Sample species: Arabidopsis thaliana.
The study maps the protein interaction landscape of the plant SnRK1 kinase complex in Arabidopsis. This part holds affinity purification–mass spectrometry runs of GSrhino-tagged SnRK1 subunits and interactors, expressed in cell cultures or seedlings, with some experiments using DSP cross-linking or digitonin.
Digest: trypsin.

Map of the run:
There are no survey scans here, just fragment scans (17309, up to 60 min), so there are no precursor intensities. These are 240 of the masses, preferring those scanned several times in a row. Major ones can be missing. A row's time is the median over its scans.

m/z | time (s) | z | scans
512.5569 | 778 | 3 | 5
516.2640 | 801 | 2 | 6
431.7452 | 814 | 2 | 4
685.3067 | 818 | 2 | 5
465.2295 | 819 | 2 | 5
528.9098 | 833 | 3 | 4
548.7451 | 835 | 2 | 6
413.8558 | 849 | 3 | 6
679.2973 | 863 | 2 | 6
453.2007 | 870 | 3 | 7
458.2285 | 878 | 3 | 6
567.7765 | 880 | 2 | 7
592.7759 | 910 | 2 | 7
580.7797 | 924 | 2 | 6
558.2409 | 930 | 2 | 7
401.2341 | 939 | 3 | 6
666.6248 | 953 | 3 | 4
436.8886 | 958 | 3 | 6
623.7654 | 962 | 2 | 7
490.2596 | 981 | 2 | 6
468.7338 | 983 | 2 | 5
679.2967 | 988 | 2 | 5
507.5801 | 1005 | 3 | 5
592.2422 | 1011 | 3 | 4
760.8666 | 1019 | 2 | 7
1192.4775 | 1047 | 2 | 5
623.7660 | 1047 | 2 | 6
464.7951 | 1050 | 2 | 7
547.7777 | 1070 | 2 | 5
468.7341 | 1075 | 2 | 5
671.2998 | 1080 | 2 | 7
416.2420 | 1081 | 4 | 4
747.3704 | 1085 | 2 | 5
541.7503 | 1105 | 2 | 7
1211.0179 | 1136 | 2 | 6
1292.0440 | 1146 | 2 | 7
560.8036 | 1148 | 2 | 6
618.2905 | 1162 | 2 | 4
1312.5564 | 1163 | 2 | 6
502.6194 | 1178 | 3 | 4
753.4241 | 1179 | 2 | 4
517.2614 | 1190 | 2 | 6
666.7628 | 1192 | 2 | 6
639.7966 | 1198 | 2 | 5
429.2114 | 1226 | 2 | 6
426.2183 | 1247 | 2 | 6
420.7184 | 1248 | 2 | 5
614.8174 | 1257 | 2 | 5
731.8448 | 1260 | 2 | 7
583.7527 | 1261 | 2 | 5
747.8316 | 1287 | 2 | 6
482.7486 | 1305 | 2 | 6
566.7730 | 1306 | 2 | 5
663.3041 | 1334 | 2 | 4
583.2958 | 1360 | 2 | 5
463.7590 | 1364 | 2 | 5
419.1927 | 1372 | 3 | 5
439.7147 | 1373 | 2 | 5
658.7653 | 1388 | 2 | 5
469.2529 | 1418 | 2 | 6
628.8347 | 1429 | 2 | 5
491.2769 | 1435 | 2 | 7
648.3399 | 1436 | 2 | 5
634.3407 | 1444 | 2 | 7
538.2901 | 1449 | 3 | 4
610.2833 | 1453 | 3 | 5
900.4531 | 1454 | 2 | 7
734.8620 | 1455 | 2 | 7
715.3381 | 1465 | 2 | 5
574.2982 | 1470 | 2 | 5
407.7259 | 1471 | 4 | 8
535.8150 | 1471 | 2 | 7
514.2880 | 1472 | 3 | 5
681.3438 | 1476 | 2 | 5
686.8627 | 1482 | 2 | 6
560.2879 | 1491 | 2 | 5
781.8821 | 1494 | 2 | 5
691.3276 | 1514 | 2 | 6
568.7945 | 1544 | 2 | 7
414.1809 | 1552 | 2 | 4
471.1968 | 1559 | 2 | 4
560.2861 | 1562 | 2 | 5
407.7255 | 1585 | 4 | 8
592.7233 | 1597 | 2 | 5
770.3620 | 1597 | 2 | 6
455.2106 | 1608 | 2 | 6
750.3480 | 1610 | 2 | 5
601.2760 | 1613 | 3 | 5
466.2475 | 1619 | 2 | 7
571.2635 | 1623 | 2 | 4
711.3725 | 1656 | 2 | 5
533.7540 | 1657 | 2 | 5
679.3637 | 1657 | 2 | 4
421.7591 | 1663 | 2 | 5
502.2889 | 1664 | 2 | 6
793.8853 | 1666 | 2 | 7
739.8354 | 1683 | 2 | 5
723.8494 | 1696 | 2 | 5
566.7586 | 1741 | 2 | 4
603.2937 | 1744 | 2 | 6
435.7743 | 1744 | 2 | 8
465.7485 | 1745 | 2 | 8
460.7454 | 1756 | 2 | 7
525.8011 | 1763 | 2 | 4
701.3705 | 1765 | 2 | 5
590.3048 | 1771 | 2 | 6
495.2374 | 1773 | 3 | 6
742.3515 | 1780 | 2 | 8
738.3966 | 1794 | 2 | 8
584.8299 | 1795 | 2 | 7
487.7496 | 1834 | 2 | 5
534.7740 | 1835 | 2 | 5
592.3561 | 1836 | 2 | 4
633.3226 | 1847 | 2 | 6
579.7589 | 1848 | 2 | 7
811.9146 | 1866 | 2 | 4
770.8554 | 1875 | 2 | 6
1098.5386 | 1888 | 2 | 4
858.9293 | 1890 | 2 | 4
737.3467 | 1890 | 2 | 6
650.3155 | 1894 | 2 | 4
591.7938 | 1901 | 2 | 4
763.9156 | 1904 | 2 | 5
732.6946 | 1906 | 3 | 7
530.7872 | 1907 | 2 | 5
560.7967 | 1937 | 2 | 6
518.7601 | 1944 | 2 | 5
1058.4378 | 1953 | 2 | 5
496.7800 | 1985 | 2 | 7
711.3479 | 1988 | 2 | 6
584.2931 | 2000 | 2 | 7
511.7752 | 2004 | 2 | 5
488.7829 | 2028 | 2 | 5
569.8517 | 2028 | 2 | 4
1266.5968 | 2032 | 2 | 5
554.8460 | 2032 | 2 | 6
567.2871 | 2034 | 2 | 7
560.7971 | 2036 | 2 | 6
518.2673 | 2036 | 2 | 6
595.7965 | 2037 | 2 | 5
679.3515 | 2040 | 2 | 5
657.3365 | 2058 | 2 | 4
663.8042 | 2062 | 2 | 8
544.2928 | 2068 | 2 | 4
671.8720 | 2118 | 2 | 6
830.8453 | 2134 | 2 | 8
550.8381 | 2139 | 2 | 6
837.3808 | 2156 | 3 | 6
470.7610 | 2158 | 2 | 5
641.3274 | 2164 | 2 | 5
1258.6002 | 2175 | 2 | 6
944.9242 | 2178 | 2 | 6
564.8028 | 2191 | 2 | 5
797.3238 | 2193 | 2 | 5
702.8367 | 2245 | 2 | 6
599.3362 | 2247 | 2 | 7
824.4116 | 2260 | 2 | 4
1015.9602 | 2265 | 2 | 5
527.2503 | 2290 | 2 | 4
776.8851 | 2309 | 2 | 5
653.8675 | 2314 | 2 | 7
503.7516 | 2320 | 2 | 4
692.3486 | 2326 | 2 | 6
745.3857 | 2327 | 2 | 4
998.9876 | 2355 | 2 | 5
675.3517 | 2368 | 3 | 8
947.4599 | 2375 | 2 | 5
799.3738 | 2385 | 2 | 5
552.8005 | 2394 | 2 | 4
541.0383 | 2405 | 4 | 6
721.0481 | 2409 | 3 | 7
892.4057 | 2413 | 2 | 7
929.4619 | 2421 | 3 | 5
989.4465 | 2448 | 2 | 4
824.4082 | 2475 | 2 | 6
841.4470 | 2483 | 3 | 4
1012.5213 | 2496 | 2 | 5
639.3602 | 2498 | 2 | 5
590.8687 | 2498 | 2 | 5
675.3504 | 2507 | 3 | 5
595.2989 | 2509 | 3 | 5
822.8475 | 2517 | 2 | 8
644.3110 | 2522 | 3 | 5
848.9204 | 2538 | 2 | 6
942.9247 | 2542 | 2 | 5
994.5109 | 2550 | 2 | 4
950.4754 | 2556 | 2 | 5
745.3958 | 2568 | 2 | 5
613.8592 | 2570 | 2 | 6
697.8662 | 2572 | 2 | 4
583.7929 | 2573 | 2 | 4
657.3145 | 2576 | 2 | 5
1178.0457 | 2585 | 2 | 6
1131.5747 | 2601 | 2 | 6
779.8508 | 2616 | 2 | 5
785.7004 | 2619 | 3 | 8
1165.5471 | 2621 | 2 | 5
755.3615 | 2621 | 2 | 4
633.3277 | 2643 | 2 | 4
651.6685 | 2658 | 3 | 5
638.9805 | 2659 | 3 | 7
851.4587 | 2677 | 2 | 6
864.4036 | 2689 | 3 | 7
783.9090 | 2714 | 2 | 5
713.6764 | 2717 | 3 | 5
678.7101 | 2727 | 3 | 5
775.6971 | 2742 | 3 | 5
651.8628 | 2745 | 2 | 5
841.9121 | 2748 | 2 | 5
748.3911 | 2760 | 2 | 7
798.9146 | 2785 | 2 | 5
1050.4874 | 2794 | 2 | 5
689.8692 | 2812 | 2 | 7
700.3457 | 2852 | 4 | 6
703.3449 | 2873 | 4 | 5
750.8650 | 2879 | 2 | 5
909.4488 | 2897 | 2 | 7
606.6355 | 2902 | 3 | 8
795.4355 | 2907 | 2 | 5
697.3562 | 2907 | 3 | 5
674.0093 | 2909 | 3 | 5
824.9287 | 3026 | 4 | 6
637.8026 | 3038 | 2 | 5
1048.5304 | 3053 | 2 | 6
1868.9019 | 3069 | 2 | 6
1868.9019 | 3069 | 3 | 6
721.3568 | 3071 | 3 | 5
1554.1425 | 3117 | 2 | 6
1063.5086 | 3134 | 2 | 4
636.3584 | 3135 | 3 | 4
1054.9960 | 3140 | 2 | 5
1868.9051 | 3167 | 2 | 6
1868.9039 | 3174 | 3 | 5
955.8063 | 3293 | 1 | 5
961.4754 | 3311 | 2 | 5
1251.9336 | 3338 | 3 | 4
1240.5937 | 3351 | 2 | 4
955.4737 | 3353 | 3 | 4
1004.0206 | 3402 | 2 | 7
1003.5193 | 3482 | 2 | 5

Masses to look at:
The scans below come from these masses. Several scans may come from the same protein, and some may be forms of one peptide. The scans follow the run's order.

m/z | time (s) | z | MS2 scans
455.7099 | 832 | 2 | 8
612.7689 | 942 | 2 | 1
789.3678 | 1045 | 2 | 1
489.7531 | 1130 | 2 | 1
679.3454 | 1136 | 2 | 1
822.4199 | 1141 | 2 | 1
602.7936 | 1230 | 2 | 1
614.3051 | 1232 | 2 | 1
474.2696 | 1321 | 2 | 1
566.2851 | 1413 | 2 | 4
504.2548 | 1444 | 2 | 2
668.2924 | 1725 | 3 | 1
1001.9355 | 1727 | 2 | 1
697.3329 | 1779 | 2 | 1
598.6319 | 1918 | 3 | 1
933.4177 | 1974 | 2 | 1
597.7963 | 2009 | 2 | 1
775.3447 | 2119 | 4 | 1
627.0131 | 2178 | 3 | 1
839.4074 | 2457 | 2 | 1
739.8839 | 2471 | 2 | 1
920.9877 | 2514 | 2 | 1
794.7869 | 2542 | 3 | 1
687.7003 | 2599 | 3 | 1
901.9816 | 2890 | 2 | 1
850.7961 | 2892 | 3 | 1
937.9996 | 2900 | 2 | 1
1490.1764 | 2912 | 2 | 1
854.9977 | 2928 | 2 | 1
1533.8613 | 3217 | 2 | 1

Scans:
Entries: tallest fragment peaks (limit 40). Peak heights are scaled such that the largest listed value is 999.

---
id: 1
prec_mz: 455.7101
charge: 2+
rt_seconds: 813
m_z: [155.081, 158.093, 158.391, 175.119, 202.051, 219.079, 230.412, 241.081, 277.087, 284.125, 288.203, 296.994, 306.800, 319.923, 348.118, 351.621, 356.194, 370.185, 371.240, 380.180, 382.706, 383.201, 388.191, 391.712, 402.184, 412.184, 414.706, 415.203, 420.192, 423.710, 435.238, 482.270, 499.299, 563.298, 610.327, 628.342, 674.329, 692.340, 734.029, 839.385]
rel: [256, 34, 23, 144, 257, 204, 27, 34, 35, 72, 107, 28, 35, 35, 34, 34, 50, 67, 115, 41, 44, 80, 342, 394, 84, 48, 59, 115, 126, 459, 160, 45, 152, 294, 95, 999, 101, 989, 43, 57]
Peaks accounted for: 175.119 = y1; 288.203 = y2; 563.298 = y5; 692.340 = y6; 420.192 = y7^2; 219.079 = b2; 348.118 = b3; 158.093 = y1-NH3; 674.329 = y6-H2O; 388.191 = y7-CH4SO^2; 155.081 = b2-CH4SO; 284.125 = b3-CH4SO; 423.710 = parent-CH4SO^2
Peptide matches:
1. AM[Oxidation]EGMSLR	99%

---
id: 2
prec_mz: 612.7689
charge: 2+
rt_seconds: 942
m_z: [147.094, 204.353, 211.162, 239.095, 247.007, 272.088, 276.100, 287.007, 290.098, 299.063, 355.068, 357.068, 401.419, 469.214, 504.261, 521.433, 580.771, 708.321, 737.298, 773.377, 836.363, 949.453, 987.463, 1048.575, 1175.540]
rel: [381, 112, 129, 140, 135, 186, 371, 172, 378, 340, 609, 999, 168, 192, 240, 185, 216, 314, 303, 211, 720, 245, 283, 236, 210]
Peaks accounted for: 737.298 = y7; 836.363 = y8; 949.453 = y9; 276.100 = b3; 580.771 = parent-CH4SO^2
Peptide matches:
1. AGM[Oxidation]LVDDESSGK	90%

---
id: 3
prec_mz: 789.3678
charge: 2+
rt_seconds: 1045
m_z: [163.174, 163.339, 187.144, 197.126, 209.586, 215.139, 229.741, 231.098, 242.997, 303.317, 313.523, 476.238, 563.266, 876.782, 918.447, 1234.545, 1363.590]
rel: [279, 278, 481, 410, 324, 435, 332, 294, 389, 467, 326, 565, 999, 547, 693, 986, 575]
Peaks accounted for: 476.238 = y4; 563.266 = y5; 918.447 = y8; 1234.545 = y11; 1363.590 = y12; 215.139 = b2; 197.126 = b2-H2O; 187.144 = a2; 231.098 = TE internal
Peptide matches:
1. ITEDSNQNLSAEEK	90%

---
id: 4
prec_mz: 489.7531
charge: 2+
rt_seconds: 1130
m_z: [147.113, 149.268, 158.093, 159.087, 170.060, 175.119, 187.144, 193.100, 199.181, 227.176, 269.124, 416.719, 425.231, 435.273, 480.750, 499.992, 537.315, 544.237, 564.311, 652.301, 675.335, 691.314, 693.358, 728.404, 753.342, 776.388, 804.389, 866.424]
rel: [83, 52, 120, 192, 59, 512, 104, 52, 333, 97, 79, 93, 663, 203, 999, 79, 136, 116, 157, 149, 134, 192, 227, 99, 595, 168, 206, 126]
Peaks accounted for: 175.119 = y1; 435.273 = y3; 564.311 = y4; 693.358 = y5; 425.231 = y6^2; 544.237 = b4; 691.314 = b5; 804.389 = b6; 158.093 = y1-NH3; 416.719 = y6-NH3^2; 269.124 = b2-NH3; 480.750 = parent-H2O^2
Peptide matches:
1. EREEFLR	95%

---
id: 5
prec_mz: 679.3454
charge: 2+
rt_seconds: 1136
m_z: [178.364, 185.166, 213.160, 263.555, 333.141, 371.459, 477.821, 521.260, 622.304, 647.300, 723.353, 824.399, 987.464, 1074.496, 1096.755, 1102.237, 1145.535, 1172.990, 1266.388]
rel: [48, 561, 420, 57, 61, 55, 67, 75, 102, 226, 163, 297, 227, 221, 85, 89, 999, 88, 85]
Peaks accounted for: 521.260 = y5; 622.304 = y6; 723.353 = y7; 824.399 = y8; 987.464 = y9; 1074.496 = y10; 1145.535 = y11; 213.160 = b2; 185.166 = a2
Peptide matches:
1. IVASYTTTSGETK	99%

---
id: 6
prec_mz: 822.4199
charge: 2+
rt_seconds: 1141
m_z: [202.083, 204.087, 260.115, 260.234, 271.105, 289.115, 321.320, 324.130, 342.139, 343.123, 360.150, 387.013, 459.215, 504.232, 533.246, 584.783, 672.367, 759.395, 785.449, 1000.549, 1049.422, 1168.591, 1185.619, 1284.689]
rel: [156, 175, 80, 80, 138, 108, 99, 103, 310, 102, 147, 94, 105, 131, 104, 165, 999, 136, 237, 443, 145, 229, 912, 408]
Peaks accounted for: 672.367 = y6; 785.449 = y7; 1000.549 = y9; 1185.619 = y11; 1284.689 = y12; 202.083 = b2; 289.115 = b3; 360.150 = b4; 459.215 = b5; 1168.591 = y11-NH3; 271.105 = b3-H2O; 342.139 = b4-H2O; 343.123 = b4-NH3
Peptide matches:
1. SNSAVGQSQLPAQQTK	90%

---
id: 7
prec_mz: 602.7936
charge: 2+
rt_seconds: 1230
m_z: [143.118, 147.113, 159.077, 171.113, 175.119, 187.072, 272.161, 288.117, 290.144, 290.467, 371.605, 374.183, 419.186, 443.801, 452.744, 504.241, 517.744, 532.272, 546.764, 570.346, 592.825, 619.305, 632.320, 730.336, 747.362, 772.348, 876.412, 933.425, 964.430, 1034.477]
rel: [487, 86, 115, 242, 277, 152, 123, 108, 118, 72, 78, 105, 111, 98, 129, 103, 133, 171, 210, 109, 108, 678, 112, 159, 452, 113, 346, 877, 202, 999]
Peaks accounted for: 175.119 = y1; 290.144 = y2; 419.186 = y3; 532.272 = y4; 619.305 = y5; 747.362 = y6; 374.183 = y6^2; 876.412 = y7; 933.425 = y8; 1034.477 = y9; 517.744 = y9^2; 171.113 = b2; 272.161 = b3; 730.336 = y6-NH3; 143.118 = a2; 159.077 = TG internal; 187.072 = GE internal; 288.117 = TGE internal
Peptide matches:
1. GITGEQSLEDR	99%

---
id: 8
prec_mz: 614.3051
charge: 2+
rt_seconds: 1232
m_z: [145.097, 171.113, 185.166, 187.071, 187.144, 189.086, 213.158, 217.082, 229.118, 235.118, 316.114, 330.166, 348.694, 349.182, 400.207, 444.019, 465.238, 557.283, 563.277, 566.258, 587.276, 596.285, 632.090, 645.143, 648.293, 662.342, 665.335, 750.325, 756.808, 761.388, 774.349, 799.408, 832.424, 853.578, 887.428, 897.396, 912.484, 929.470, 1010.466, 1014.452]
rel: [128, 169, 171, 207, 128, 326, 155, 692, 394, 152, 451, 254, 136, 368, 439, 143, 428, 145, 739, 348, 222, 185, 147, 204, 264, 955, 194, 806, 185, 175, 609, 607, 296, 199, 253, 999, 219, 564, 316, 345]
Peaks accounted for: 349.182 = y3; 563.277 = y5; 662.342 = y6; 799.408 = y7; 400.207 = y7^2; 912.484 = y8; 187.071 = b2; 316.114 = b3; 566.258 = b5; 665.335 = b6
Peptide matches:
1. DAELHVVDSSR	99%

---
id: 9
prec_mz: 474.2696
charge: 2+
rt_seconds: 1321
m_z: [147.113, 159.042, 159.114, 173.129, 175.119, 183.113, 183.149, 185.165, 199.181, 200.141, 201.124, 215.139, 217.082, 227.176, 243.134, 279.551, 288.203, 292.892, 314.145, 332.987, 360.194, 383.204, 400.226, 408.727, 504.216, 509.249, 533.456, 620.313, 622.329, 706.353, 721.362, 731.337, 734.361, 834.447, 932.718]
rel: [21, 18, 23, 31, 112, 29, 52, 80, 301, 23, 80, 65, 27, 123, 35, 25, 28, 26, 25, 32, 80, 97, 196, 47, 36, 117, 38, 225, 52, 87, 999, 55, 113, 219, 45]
Peaks accounted for: 175.119 = y1; 400.226 = y3; 620.313 = y5; 721.362 = y6; 834.447 = y7; 227.176 = b2; 383.204 = y3-NH3; 199.181 = a2; 215.139 = LT internal
Peptide matches:
1. ILTGYPQR	99%

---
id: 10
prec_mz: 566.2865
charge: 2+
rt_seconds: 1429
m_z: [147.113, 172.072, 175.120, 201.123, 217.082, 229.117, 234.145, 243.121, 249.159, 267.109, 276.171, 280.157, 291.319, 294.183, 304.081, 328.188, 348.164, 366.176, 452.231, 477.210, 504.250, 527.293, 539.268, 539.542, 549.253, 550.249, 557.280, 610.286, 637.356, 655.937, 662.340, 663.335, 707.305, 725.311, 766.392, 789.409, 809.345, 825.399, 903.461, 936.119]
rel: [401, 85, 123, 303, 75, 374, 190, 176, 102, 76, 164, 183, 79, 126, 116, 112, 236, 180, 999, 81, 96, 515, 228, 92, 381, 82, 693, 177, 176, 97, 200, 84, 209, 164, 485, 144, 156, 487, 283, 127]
Peaks accounted for: 147.113 = y1; 294.183 = y2; 637.356 = y5; 766.392 = y6; 903.461 = y7; 452.231 = y7^2; 229.117 = b2; 366.176 = b3; 725.311 = b6; 276.171 = y2-H2O; 348.164 = b3-H2O; 477.210 = b4-H2O; 707.305 = b6-H2O; 201.123 = a2; 557.280 = parent-H2O^2; 267.109 = HE internal
Peptide matches:
1. EVHETELFK	99%

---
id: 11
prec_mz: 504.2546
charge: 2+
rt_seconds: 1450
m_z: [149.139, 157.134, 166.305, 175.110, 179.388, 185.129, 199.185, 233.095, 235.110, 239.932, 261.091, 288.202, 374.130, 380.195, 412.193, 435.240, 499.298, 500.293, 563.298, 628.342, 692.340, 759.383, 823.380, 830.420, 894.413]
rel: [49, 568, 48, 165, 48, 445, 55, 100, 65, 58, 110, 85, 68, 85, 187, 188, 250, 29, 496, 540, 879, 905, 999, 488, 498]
Against scan 1, this peptide measures about 97.09 Da heavier. The peaks in common include that scan's y2, y5 and y6.
Peaks accounted for: 288.202 = y2; 563.298 = y5; 692.340 = y6; 823.380 = y7; 412.193 = y7^2; 894.413 = y8; 185.129 = b2; 157.134 = a2; 233.095 = ME-CO internal; 261.091 = ME internal
Peptide matches:
1. LAMEGMSLR	99%

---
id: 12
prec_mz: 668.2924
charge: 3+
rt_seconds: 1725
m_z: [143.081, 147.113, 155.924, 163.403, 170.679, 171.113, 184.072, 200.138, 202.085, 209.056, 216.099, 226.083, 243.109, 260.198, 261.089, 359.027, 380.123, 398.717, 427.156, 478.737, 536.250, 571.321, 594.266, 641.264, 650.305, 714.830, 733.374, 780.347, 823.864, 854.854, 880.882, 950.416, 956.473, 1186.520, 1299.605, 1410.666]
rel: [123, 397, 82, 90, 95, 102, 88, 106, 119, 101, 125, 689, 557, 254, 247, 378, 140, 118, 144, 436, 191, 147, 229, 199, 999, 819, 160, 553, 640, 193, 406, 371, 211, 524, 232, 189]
Peaks accounted for: 147.113 = y1; 260.198 = y2; 956.473 = y8; 478.737 = y8^2; 536.250 = y9^2; 1186.520 = y10; 1299.605 = y11; 650.305 = y11^2; 714.830 = y12^2; 780.347 = y13^2; 823.864 = y14^2; 880.882 = y15^2; 243.109 = b2; 226.083 = b2-NH3; 427.156 = b4-NH3; 261.089 = ME internal
Peptide matches:
1. NQNSMELDDSHDEEVLK	99%

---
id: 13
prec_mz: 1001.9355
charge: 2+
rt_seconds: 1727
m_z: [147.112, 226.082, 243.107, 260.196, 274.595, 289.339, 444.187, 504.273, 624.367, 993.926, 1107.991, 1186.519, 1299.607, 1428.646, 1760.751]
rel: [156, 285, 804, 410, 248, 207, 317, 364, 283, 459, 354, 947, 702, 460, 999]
Same neutral mass as scan 12, at another charge and at about the same time. Recurring here: scan 12's b2, y1, y2, y10 and y11.
Peaks accounted for: 147.112 = y1; 260.196 = y2; 1186.519 = y10; 1299.607 = y11; 1428.646 = y12; 1760.751 = y15; 243.107 = b2; 444.187 = b4; 226.082 = b2-NH3
Peptide matches:
1. NQNSMELDDSHDEEVLK	90%

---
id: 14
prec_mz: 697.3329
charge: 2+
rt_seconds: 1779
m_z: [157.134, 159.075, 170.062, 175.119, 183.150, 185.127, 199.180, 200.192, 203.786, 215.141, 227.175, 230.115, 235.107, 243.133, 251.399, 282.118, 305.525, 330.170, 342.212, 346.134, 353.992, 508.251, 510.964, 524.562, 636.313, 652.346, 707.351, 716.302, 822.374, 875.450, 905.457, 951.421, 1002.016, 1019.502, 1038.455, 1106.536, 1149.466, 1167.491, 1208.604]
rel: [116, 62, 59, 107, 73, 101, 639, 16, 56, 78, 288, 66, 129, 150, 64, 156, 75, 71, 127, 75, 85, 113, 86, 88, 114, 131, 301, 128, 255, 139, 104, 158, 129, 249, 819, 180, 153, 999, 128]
Peaks accounted for: 175.119 = y1; 508.251 = y4; 636.313 = y5; 707.351 = y6; 822.374 = y7; 951.421 = y8; 1038.455 = y9; 1167.491 = y10; 227.175 = b2; 199.180 = a2; 215.141 = LE-CO internal; 243.133 = LE internal
Peptide matches:
1. LLESEDAQDFAR	99%

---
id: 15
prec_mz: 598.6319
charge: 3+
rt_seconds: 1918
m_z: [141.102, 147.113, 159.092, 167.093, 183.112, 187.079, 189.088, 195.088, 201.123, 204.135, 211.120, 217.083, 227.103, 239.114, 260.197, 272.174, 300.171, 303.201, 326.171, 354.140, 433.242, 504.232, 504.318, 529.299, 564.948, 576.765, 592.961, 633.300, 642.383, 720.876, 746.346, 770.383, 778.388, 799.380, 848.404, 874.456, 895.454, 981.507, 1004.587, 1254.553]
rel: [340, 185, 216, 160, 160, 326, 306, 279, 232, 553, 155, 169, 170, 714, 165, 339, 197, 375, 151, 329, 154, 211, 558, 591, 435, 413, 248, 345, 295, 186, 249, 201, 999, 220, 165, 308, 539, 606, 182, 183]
Peaks accounted for: 147.113 = y1; 204.135 = y2; 303.201 = y3; 529.299 = y5; 642.383 = y6; 720.876 = y13^2; 778.388 = y14^2; 564.948 = y15^3; 239.114 = b2; 354.140 = b3; 576.765 = b10^2; 633.300 = b11^2; 746.346 = b13^2; 211.120 = a2; 592.961 = parent-NH3^3; 227.103 = PE internal; 326.171 = DLP internal; 433.242 = ITFA internal
Peptide matches:
1. THDITFANHDLPEVGK	90%

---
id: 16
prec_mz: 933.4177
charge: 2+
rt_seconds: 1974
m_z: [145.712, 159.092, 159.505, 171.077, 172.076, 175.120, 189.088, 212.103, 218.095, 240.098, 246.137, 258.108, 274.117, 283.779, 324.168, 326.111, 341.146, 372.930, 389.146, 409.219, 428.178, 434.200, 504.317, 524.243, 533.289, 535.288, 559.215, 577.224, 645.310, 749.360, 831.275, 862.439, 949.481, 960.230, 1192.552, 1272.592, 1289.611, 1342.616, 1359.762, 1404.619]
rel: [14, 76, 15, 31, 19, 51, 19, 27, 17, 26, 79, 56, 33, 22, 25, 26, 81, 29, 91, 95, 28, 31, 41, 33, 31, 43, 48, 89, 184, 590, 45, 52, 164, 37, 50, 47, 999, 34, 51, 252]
Peaks accounted for: 175.120 = y1; 409.219 = y3; 524.243 = y4; 749.360 = y6; 862.439 = y7; 949.481 = y8; 1192.552 = y10; 1289.611 = y11; 645.310 = y11^2; 1404.619 = y12; 189.088 = b2; 577.224 = b5; 1342.616 = b12; 1272.592 = y11-NH3; 171.077 = b2-H2O; 258.108 = b3-H2O; 559.215 = b5-H2O; 212.103 = PN internal; 274.117 = SW internal; 341.146 = PNE internal; 389.146 = SWD internal; 428.178 = PNES internal; 159.092 = imm(W)
Peptide matches:
1. TSSWDPNESLPQDYAR	99%

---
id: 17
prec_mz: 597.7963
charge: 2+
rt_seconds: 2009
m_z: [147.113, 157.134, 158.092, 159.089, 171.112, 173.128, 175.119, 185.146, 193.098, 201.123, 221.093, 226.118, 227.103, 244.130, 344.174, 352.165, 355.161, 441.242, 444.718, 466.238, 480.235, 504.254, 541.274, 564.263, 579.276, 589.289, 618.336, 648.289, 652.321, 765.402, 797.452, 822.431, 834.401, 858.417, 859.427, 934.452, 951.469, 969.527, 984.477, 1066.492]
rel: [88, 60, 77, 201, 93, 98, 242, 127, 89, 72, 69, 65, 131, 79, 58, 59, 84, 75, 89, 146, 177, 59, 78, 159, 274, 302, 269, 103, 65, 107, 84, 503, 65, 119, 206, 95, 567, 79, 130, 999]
Peaks accounted for: 175.119 = y1; 618.336 = y5; 765.402 = y6; 822.431 = y7; 951.469 = y8; 1066.492 = y9; 244.130 = b2; 834.401 = b8; 158.092 = y1-NH3; 344.174 = y2-NH3; 226.118 = b2-H2O; 227.103 = b2-NH3; 355.161 = b3-H2O; 589.289 = parent-NH3^2; 173.128 = SL-CO internal; 201.123 = SL internal; 159.089 = imm(W)
Peptide matches:
1. KDEGFGSLWR	99%

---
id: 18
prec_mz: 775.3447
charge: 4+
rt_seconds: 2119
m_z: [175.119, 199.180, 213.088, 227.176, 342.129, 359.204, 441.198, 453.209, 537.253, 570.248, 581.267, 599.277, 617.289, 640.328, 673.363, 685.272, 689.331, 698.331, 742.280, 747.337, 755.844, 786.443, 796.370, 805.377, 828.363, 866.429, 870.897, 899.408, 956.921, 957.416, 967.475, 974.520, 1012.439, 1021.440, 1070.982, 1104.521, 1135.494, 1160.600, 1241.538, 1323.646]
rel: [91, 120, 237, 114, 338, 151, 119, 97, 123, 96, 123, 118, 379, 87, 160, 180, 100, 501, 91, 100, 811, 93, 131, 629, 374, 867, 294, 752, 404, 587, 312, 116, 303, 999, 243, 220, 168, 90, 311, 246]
Peaks accounted for: 175.119 = y1; 640.328 = y5; 866.429 = y7; 967.475 = y8; 1104.521 = y9; 698.331 = y12^2; 755.844 = y13^2; 805.377 = y14^2; 537.253 = y14^3; 870.897 = y15^2; 899.408 = y16^2; 956.921 = y17^2; 1021.440 = y18^2; 1070.982 = y19^2; 1135.494 = y20^2; 1241.538 = y22^2; 617.289 = b7; 689.331 = y12-H2O^2; 747.337 = y13-NH3^2; 796.370 = y14-H2O^2; 1012.439 = y18-H2O^2; 599.277 = b7-H2O; 213.088 = PD internal; 342.129 = PDE internal; 441.198 = PDEV internal; 957.416 = y17^2+i
Peptide matches:
1. VGSSSAQPDEVEDGMVDGSFHTPEWHAAR	99%

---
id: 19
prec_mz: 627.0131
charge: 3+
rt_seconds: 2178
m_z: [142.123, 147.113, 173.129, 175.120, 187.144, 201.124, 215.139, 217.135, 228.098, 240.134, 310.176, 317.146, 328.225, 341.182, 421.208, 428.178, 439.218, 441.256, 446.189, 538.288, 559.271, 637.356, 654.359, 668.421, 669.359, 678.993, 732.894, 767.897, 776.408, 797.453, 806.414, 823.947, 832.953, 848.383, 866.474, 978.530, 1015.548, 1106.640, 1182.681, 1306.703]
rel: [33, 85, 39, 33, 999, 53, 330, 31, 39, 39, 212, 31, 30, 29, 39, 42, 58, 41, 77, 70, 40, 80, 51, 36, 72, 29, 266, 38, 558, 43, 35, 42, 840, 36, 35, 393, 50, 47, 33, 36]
Peaks accounted for: 147.113 = y1; 310.176 = y2; 439.218 = y3; 538.288 = y4; 637.356 = y5; 978.530 = y8; 1106.640 = y9; 1306.703 = y11; 732.894 = y13^2; 776.408 = y14^2; 832.953 = y15^2; 215.139 = b2; 328.225 = b3; 421.208 = y3-H2O; 767.897 = y14-NH3^2; 823.947 = y15-H2O^2; 187.144 = a2; 173.129 = IS-CO internal; 201.124 = IS internal; 317.146 = SGTA internal; 441.256 = PMIV internal
Peptide matches:
1. TIISGTAEKPMIVVEYK	99%

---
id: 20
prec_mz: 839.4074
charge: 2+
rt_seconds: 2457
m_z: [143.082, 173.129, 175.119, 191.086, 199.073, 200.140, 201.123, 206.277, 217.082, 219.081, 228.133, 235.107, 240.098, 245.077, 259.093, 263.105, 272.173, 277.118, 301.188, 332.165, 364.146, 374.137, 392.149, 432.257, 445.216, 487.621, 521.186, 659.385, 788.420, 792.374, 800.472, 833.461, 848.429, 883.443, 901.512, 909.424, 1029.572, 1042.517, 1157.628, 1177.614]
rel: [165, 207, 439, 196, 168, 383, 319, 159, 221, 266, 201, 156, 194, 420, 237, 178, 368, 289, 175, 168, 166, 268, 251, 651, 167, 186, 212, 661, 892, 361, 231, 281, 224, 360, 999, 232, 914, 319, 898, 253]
Peaks accounted for: 175.119 = y1; 432.257 = y4; 659.385 = y6; 788.420 = y7; 901.512 = y8; 1029.572 = y9; 1157.628 = y10; 245.077 = b2; 392.149 = b3; 521.186 = b4; 374.137 = b3-H2O; 217.082 = a2; 173.129 = SI-CO internal; 200.140 = NI-CO internal; 201.123 = SI internal; 228.133 = NI internal; 235.107 = DF-CO internal; 263.105 = DF internal; 277.118 = FE internal
Peptide matches:
1. EDFEQQLENIGSIR	99%

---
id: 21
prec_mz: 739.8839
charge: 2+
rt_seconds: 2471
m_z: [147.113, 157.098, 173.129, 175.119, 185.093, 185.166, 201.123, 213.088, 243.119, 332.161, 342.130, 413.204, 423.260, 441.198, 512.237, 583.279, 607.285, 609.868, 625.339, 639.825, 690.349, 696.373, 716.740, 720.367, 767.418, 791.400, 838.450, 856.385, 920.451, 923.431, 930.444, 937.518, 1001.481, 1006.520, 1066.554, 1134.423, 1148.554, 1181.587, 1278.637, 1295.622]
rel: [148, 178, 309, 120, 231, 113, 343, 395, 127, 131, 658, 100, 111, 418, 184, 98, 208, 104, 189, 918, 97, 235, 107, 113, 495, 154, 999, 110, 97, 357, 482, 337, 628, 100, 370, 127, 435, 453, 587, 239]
Peaks accounted for: 147.113 = y1; 423.260 = y3; 625.339 = y5; 696.373 = y6; 767.418 = y7; 838.450 = y8; 937.518 = y9; 1066.554 = y10; 1181.587 = y11; 1278.637 = y12; 639.825 = y12^2; 690.349 = y13^2; 201.123 = b2; 413.204 = b4; 173.129 = a2; 185.093 = PD-CO internal; 213.088 = PD internal; 342.130 = PDE internal; 441.198 = PDEV internal; 512.237 = PDEVA internal
Peptide matches:
1. VTPDEVAAAAMYLK	99%

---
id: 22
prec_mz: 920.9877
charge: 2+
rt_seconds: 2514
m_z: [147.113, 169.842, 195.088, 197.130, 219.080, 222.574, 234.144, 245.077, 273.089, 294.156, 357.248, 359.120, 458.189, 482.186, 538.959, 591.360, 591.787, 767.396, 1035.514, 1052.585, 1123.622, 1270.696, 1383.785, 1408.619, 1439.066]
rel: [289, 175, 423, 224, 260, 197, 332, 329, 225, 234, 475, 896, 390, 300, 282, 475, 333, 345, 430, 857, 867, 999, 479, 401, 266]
Peaks accounted for: 147.113 = y1; 357.248 = y3; 591.360 = y5; 1052.585 = y9; 1123.622 = y10; 1270.696 = y11; 1383.785 = y12; 245.077 = b2; 359.120 = b3; 458.189 = b4
Peptide matches:
1. DENVLFAGYQLPHPLK	99%

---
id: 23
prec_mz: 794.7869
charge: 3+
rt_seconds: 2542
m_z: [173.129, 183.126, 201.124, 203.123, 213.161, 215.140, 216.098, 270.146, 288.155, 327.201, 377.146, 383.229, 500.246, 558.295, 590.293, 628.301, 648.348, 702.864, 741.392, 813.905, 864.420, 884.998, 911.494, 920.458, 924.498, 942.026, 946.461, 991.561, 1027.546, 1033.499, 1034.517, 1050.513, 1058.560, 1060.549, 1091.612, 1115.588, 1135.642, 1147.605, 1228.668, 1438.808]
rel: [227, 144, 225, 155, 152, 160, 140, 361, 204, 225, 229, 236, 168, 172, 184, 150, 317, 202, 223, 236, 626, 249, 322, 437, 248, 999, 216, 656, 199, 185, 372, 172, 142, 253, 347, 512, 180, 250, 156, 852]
Peaks accounted for: 500.246 = y4; 628.301 = y5; 741.392 = y6; 911.494 = y8; 1058.560 = y9; 1115.588 = y10; 558.295 = y10^2; 1228.668 = y11; 1438.808 = y13; 884.998 = y16^2; 942.026 = y17^2; 991.561 = y18^2; 1091.612 = y20^2; 201.124 = b2; 288.155 = b3; 270.146 = b3-H2O; 383.229 = b4-H2O; 173.129 = a2; 213.161 = LV internal; 216.098 = NT internal; 327.201 = LVN internal
Peptide matches:
1. LSSLVNTTKPIIGFGLLQHESK	99%

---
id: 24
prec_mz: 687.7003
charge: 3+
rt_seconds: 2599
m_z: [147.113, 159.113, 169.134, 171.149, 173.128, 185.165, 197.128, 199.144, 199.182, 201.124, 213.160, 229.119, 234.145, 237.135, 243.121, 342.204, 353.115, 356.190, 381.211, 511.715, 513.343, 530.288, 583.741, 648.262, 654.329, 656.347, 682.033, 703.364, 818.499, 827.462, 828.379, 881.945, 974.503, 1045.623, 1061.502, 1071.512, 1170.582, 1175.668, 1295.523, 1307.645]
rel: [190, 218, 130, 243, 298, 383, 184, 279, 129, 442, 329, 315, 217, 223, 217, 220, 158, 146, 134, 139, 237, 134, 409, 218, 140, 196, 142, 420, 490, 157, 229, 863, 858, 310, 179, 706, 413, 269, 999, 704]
Peaks accounted for: 147.113 = y1; 234.145 = y2; 381.211 = y3; 656.347 = y5; 828.379 = y7; 1071.512 = y10; 1170.582 = y11; 1307.645 = y12; 654.329 = y12^2; 974.503 = y18^2; 201.124 = b2; 703.364 = b14^2; 173.128 = a2; 682.033 = parent-NH3^3; 185.165 = LV-CO internal; 213.160 = LV internal; 237.135 = VH internal
Peptide matches:
1. LSVNQLVHVSGVGDFQFSK	99%

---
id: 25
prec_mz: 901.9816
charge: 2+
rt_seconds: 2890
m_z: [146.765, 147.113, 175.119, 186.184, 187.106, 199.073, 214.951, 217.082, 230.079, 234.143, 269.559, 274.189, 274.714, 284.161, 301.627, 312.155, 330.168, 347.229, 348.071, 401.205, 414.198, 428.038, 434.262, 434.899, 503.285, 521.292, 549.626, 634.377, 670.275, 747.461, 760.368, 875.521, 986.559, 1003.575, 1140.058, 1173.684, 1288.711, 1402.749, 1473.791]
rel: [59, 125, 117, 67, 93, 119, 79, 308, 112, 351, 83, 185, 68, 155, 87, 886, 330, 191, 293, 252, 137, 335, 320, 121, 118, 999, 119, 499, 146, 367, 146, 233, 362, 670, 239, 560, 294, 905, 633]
Peaks accounted for: 147.113 = y1; 234.143 = y2; 347.229 = y3; 434.262 = y4; 521.292 = y5; 634.377 = y6; 747.461 = y7; 875.521 = y8; 1003.575 = y9; 1173.684 = y11; 1288.711 = y12; 1402.749 = y13; 1473.791 = y14; 217.082 = b2; 330.168 = b3; 401.205 = b4; 503.285 = y5-H2O; 986.559 = y9-NH3; 199.073 = b2-H2O; 312.155 = b3-H2O; 670.275 = b7-NH3; 230.079 = ND internal; 414.198 = LAND internal
Peptide matches:
1. DTLANDGLQQLISSLSK	99%

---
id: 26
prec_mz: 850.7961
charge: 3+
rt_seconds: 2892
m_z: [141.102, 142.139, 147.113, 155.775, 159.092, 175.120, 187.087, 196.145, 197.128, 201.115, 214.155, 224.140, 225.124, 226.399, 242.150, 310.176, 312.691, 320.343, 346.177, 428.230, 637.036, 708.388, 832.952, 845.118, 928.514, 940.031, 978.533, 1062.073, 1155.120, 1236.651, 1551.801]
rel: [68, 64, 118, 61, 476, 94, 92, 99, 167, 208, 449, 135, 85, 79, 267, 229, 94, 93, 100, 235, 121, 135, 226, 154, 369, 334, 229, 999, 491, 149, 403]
Against scan 19, this peptide measures about 671.35 Da heavier. Recurring here: that scan's y1, y2, y8 and y15^2.
Peaks accounted for: 147.113 = y1; 310.176 = y2; 978.533 = y8; 1551.801 = y14; 832.952 = y15^2; 1062.073 = y19^2; 708.388 = y19^3; 1155.120 = y20^2; 242.150 = b2; 428.230 = b3; 224.140 = b2-H2O; 225.124 = b2-NH3; 214.155 = a2; 845.118 = parent-NH3^3; 346.177 = PFT internal; 159.092 = imm(W)
Peptide matches:
1. QLWPFTIISGTAEKPMIVVEYK	90%

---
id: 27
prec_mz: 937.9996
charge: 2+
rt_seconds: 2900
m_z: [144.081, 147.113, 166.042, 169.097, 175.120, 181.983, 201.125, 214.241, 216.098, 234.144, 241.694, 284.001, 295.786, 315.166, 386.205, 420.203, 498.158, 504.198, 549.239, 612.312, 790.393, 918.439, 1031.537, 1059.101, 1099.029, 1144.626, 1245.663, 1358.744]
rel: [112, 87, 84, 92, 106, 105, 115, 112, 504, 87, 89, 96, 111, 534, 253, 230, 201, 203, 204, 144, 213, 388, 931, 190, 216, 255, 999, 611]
Peaks accounted for: 175.120 = y1; 420.203 = y3; 549.239 = y4; 790.393 = y6; 918.439 = y7; 1031.537 = y8; 1144.626 = y9; 1245.663 = y10; 1358.744 = y11; 216.098 = b2; 315.166 = b3; 386.205 = b4; 612.312 = b6-H2O
Peptide matches:
1. TNVAMLTILQQLEMNR	99%

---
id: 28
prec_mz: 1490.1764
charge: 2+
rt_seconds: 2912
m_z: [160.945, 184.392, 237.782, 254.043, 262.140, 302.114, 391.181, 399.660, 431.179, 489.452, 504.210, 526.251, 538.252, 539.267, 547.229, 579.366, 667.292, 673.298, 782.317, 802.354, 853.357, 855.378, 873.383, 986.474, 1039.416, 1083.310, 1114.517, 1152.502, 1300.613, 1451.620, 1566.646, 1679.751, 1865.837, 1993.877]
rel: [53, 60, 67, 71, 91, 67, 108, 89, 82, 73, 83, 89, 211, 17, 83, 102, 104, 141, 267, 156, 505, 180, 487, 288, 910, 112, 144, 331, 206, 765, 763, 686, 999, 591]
Peaks accounted for: 262.140 = y2; 391.181 = y3; 538.252 = y4; 667.292 = y5; 782.317 = y6; 853.357 = y7; 1039.416 = y9; 1152.502 = y10; 1451.620 = y13; 1566.646 = y14; 1679.751 = y15; 1865.837 = y16; 1993.877 = y17; 431.179 = b4; 673.298 = b6; 802.354 = b7; 873.383 = b8; 986.474 = b9; 1114.517 = b10; 1300.613 = b11; 526.251 = b5-H2O; 855.378 = b8-H2O
Peptide matches:
1. VEDSIEEAIQWLDGNQLGEADEFEDK	99%

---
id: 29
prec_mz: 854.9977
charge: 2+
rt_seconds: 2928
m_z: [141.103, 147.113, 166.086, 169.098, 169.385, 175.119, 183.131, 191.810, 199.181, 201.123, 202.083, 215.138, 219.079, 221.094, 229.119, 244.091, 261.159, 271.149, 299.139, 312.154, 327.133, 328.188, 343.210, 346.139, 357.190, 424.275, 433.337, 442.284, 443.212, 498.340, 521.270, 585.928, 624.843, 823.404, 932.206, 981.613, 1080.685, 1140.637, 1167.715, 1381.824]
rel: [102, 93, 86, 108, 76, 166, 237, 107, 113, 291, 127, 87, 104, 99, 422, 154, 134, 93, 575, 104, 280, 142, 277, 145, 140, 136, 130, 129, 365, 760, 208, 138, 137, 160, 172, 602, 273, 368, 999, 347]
Peaks accounted for: 175.119 = y1; 498.340 = y4; 981.613 = y8; 1080.685 = y9; 1167.715 = y10; 1381.824 = y12; 229.119 = b2; 328.188 = b3; 443.212 = b4; 201.123 = a2
Peptide matches:
1. EVVDVSVQELIPLLR	98%

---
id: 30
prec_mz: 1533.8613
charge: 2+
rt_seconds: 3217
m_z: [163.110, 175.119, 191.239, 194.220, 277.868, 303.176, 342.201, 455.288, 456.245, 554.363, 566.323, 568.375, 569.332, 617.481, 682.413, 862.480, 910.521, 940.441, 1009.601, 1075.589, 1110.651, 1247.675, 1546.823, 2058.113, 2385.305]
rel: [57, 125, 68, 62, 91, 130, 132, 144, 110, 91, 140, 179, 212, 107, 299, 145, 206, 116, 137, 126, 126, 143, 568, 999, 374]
Peaks accounted for: 175.119 = y1; 303.176 = y2; 862.480 = y7; 1075.589 = y10; 1247.675 = y12; 1546.823 = y15; 2058.113 = y20; 2385.305 = y23; 456.245 = b4; 569.332 = b5; 682.413 = b6; 910.521 = b8; 1009.601 = b9; 1110.651 = b10; 342.201 = DLL internal; 455.288 = DLLL internal
Peptide matches:
1. VQDLLLLDVTPLSLGLETAGGVMTTLIQR	90%

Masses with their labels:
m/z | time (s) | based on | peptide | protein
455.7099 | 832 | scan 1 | AM[Oxidation]EGMSLR | RNR1
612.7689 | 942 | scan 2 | AGM[Oxidation]LVDDESSGK | F7F22.4 (Q9SHN6)
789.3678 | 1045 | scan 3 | ITEDSNQNLSAEEK | PCS1
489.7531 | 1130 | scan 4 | EREEFLR | LETM1
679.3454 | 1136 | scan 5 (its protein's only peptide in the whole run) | IVASYTTTSGETK | DWF5 (rests on one peptide)
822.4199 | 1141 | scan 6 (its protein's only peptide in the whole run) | SNSAVGQSQLPAQQTK | non-specific serine/threonine protein kinase (A0A7G2FDB0) (rests on one peptide)
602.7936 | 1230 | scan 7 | GITGEQSLEDR | GRXS17
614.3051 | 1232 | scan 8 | DAELHVVDSSR | KIN14J
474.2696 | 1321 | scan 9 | ILTGYPQR | F7F22.4 (Q9SHN6)
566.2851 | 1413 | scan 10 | EVHETELFK | PCS1
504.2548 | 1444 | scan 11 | LAMEGMSLR | RNR1
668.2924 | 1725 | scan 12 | NQNSMELDDSHDEEVLK | F7F22.4 (Q9SHN6)
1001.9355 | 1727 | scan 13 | NQNSMELDDSHDEEVLK | F7F22.4 (Q9SHN6)
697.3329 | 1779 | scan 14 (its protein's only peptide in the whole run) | LLESEDAQDFAR | hypothetical protein (A0A7G2FEF0) (rests on one peptide)
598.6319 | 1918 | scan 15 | THDITFANHDLPEVGK | CYP706A1
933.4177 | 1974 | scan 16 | TSSWDPNESLPQDYAR | F7F22.4 (Q9SHN6)
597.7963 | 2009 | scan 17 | KDEGFGSLWR | AAC1
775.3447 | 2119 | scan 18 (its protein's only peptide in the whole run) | VGSSSAQPDEVEDGMVDGSFHTPEWHAAR | Uncharacterized protein (A0A654FJB8) (rests on one peptide)
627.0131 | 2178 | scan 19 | TIISGTAEKPMIVVEYK | HSP70-2
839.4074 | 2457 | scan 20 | EDFEQQLENIGSIR | SMC1
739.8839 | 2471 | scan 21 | VTPDEVAAAAMYLK | LETM1
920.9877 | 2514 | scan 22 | DENVLFAGYQLPHPLK | NRPB11
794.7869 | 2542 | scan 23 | LSSLVNTTKPIIGFGLLQHESK | F7F22.4 (Q9SHN6)
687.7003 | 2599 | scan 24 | LSVNQLVHVSGVGDFQFSK | F7F22.4 (Q9SHN6)
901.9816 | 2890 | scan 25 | DTLANDGLQQLISSLSK | LETM1
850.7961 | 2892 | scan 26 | QLWPFTIISGTAEKPMIVVEYK | HSP70-2
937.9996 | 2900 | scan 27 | TNVAMLTILQQLEMNR | BRR2A
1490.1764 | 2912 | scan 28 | VEDSIEEAIQWLDGNQLGEADEFEDK | HSP70-2
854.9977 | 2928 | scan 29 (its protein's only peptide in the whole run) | EVVDVSVQELIPLLR | CCDC93 coiled-coil domain-containing protein (A0A654FVA3) (rests on one peptide)
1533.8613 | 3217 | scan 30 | VQDLLLLDVTPLSLGLETAGGVMTTLIQR | HSP70-2

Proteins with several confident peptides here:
- Scans 1 and 11: 2 peptides of Ribonuclease II, chloroplastic/mitochondrial (RNR1, Q6NQJ6). These scans cover residues 476-484 of its 803 residues.
- Scans 2, 9, 12, 13, 16, 23 and 24: 6 peptides of F7F22.4 (Q9SHN6). These scans cover residues 232-243, 257-275, 290-306, 482-497, 548-569 and 695-702 of its 813 residues.
- Scans 3 and 10: 2 peptides of Glutathione gamma-glutamylcysteinyltransferase 1 (PCS1, Q9S7Z3). These scans cover residues 286-299 and 311-319 of its 485 residues.
- Scans 4, 21 and 25: 3 peptides of Mitochondrial proton/calcium exchanger protein (LETM1, F4J9G6). These scans cover residues 600-606 and 694-724 of its 760 residues.
- Scans 19, 26, 28 and 30: 4 peptides of Heat shock 70 kDa protein 2 (HSP70-2, P22954). These scans cover residues 91-112, 394-422 and 576-601 of its 653 residues.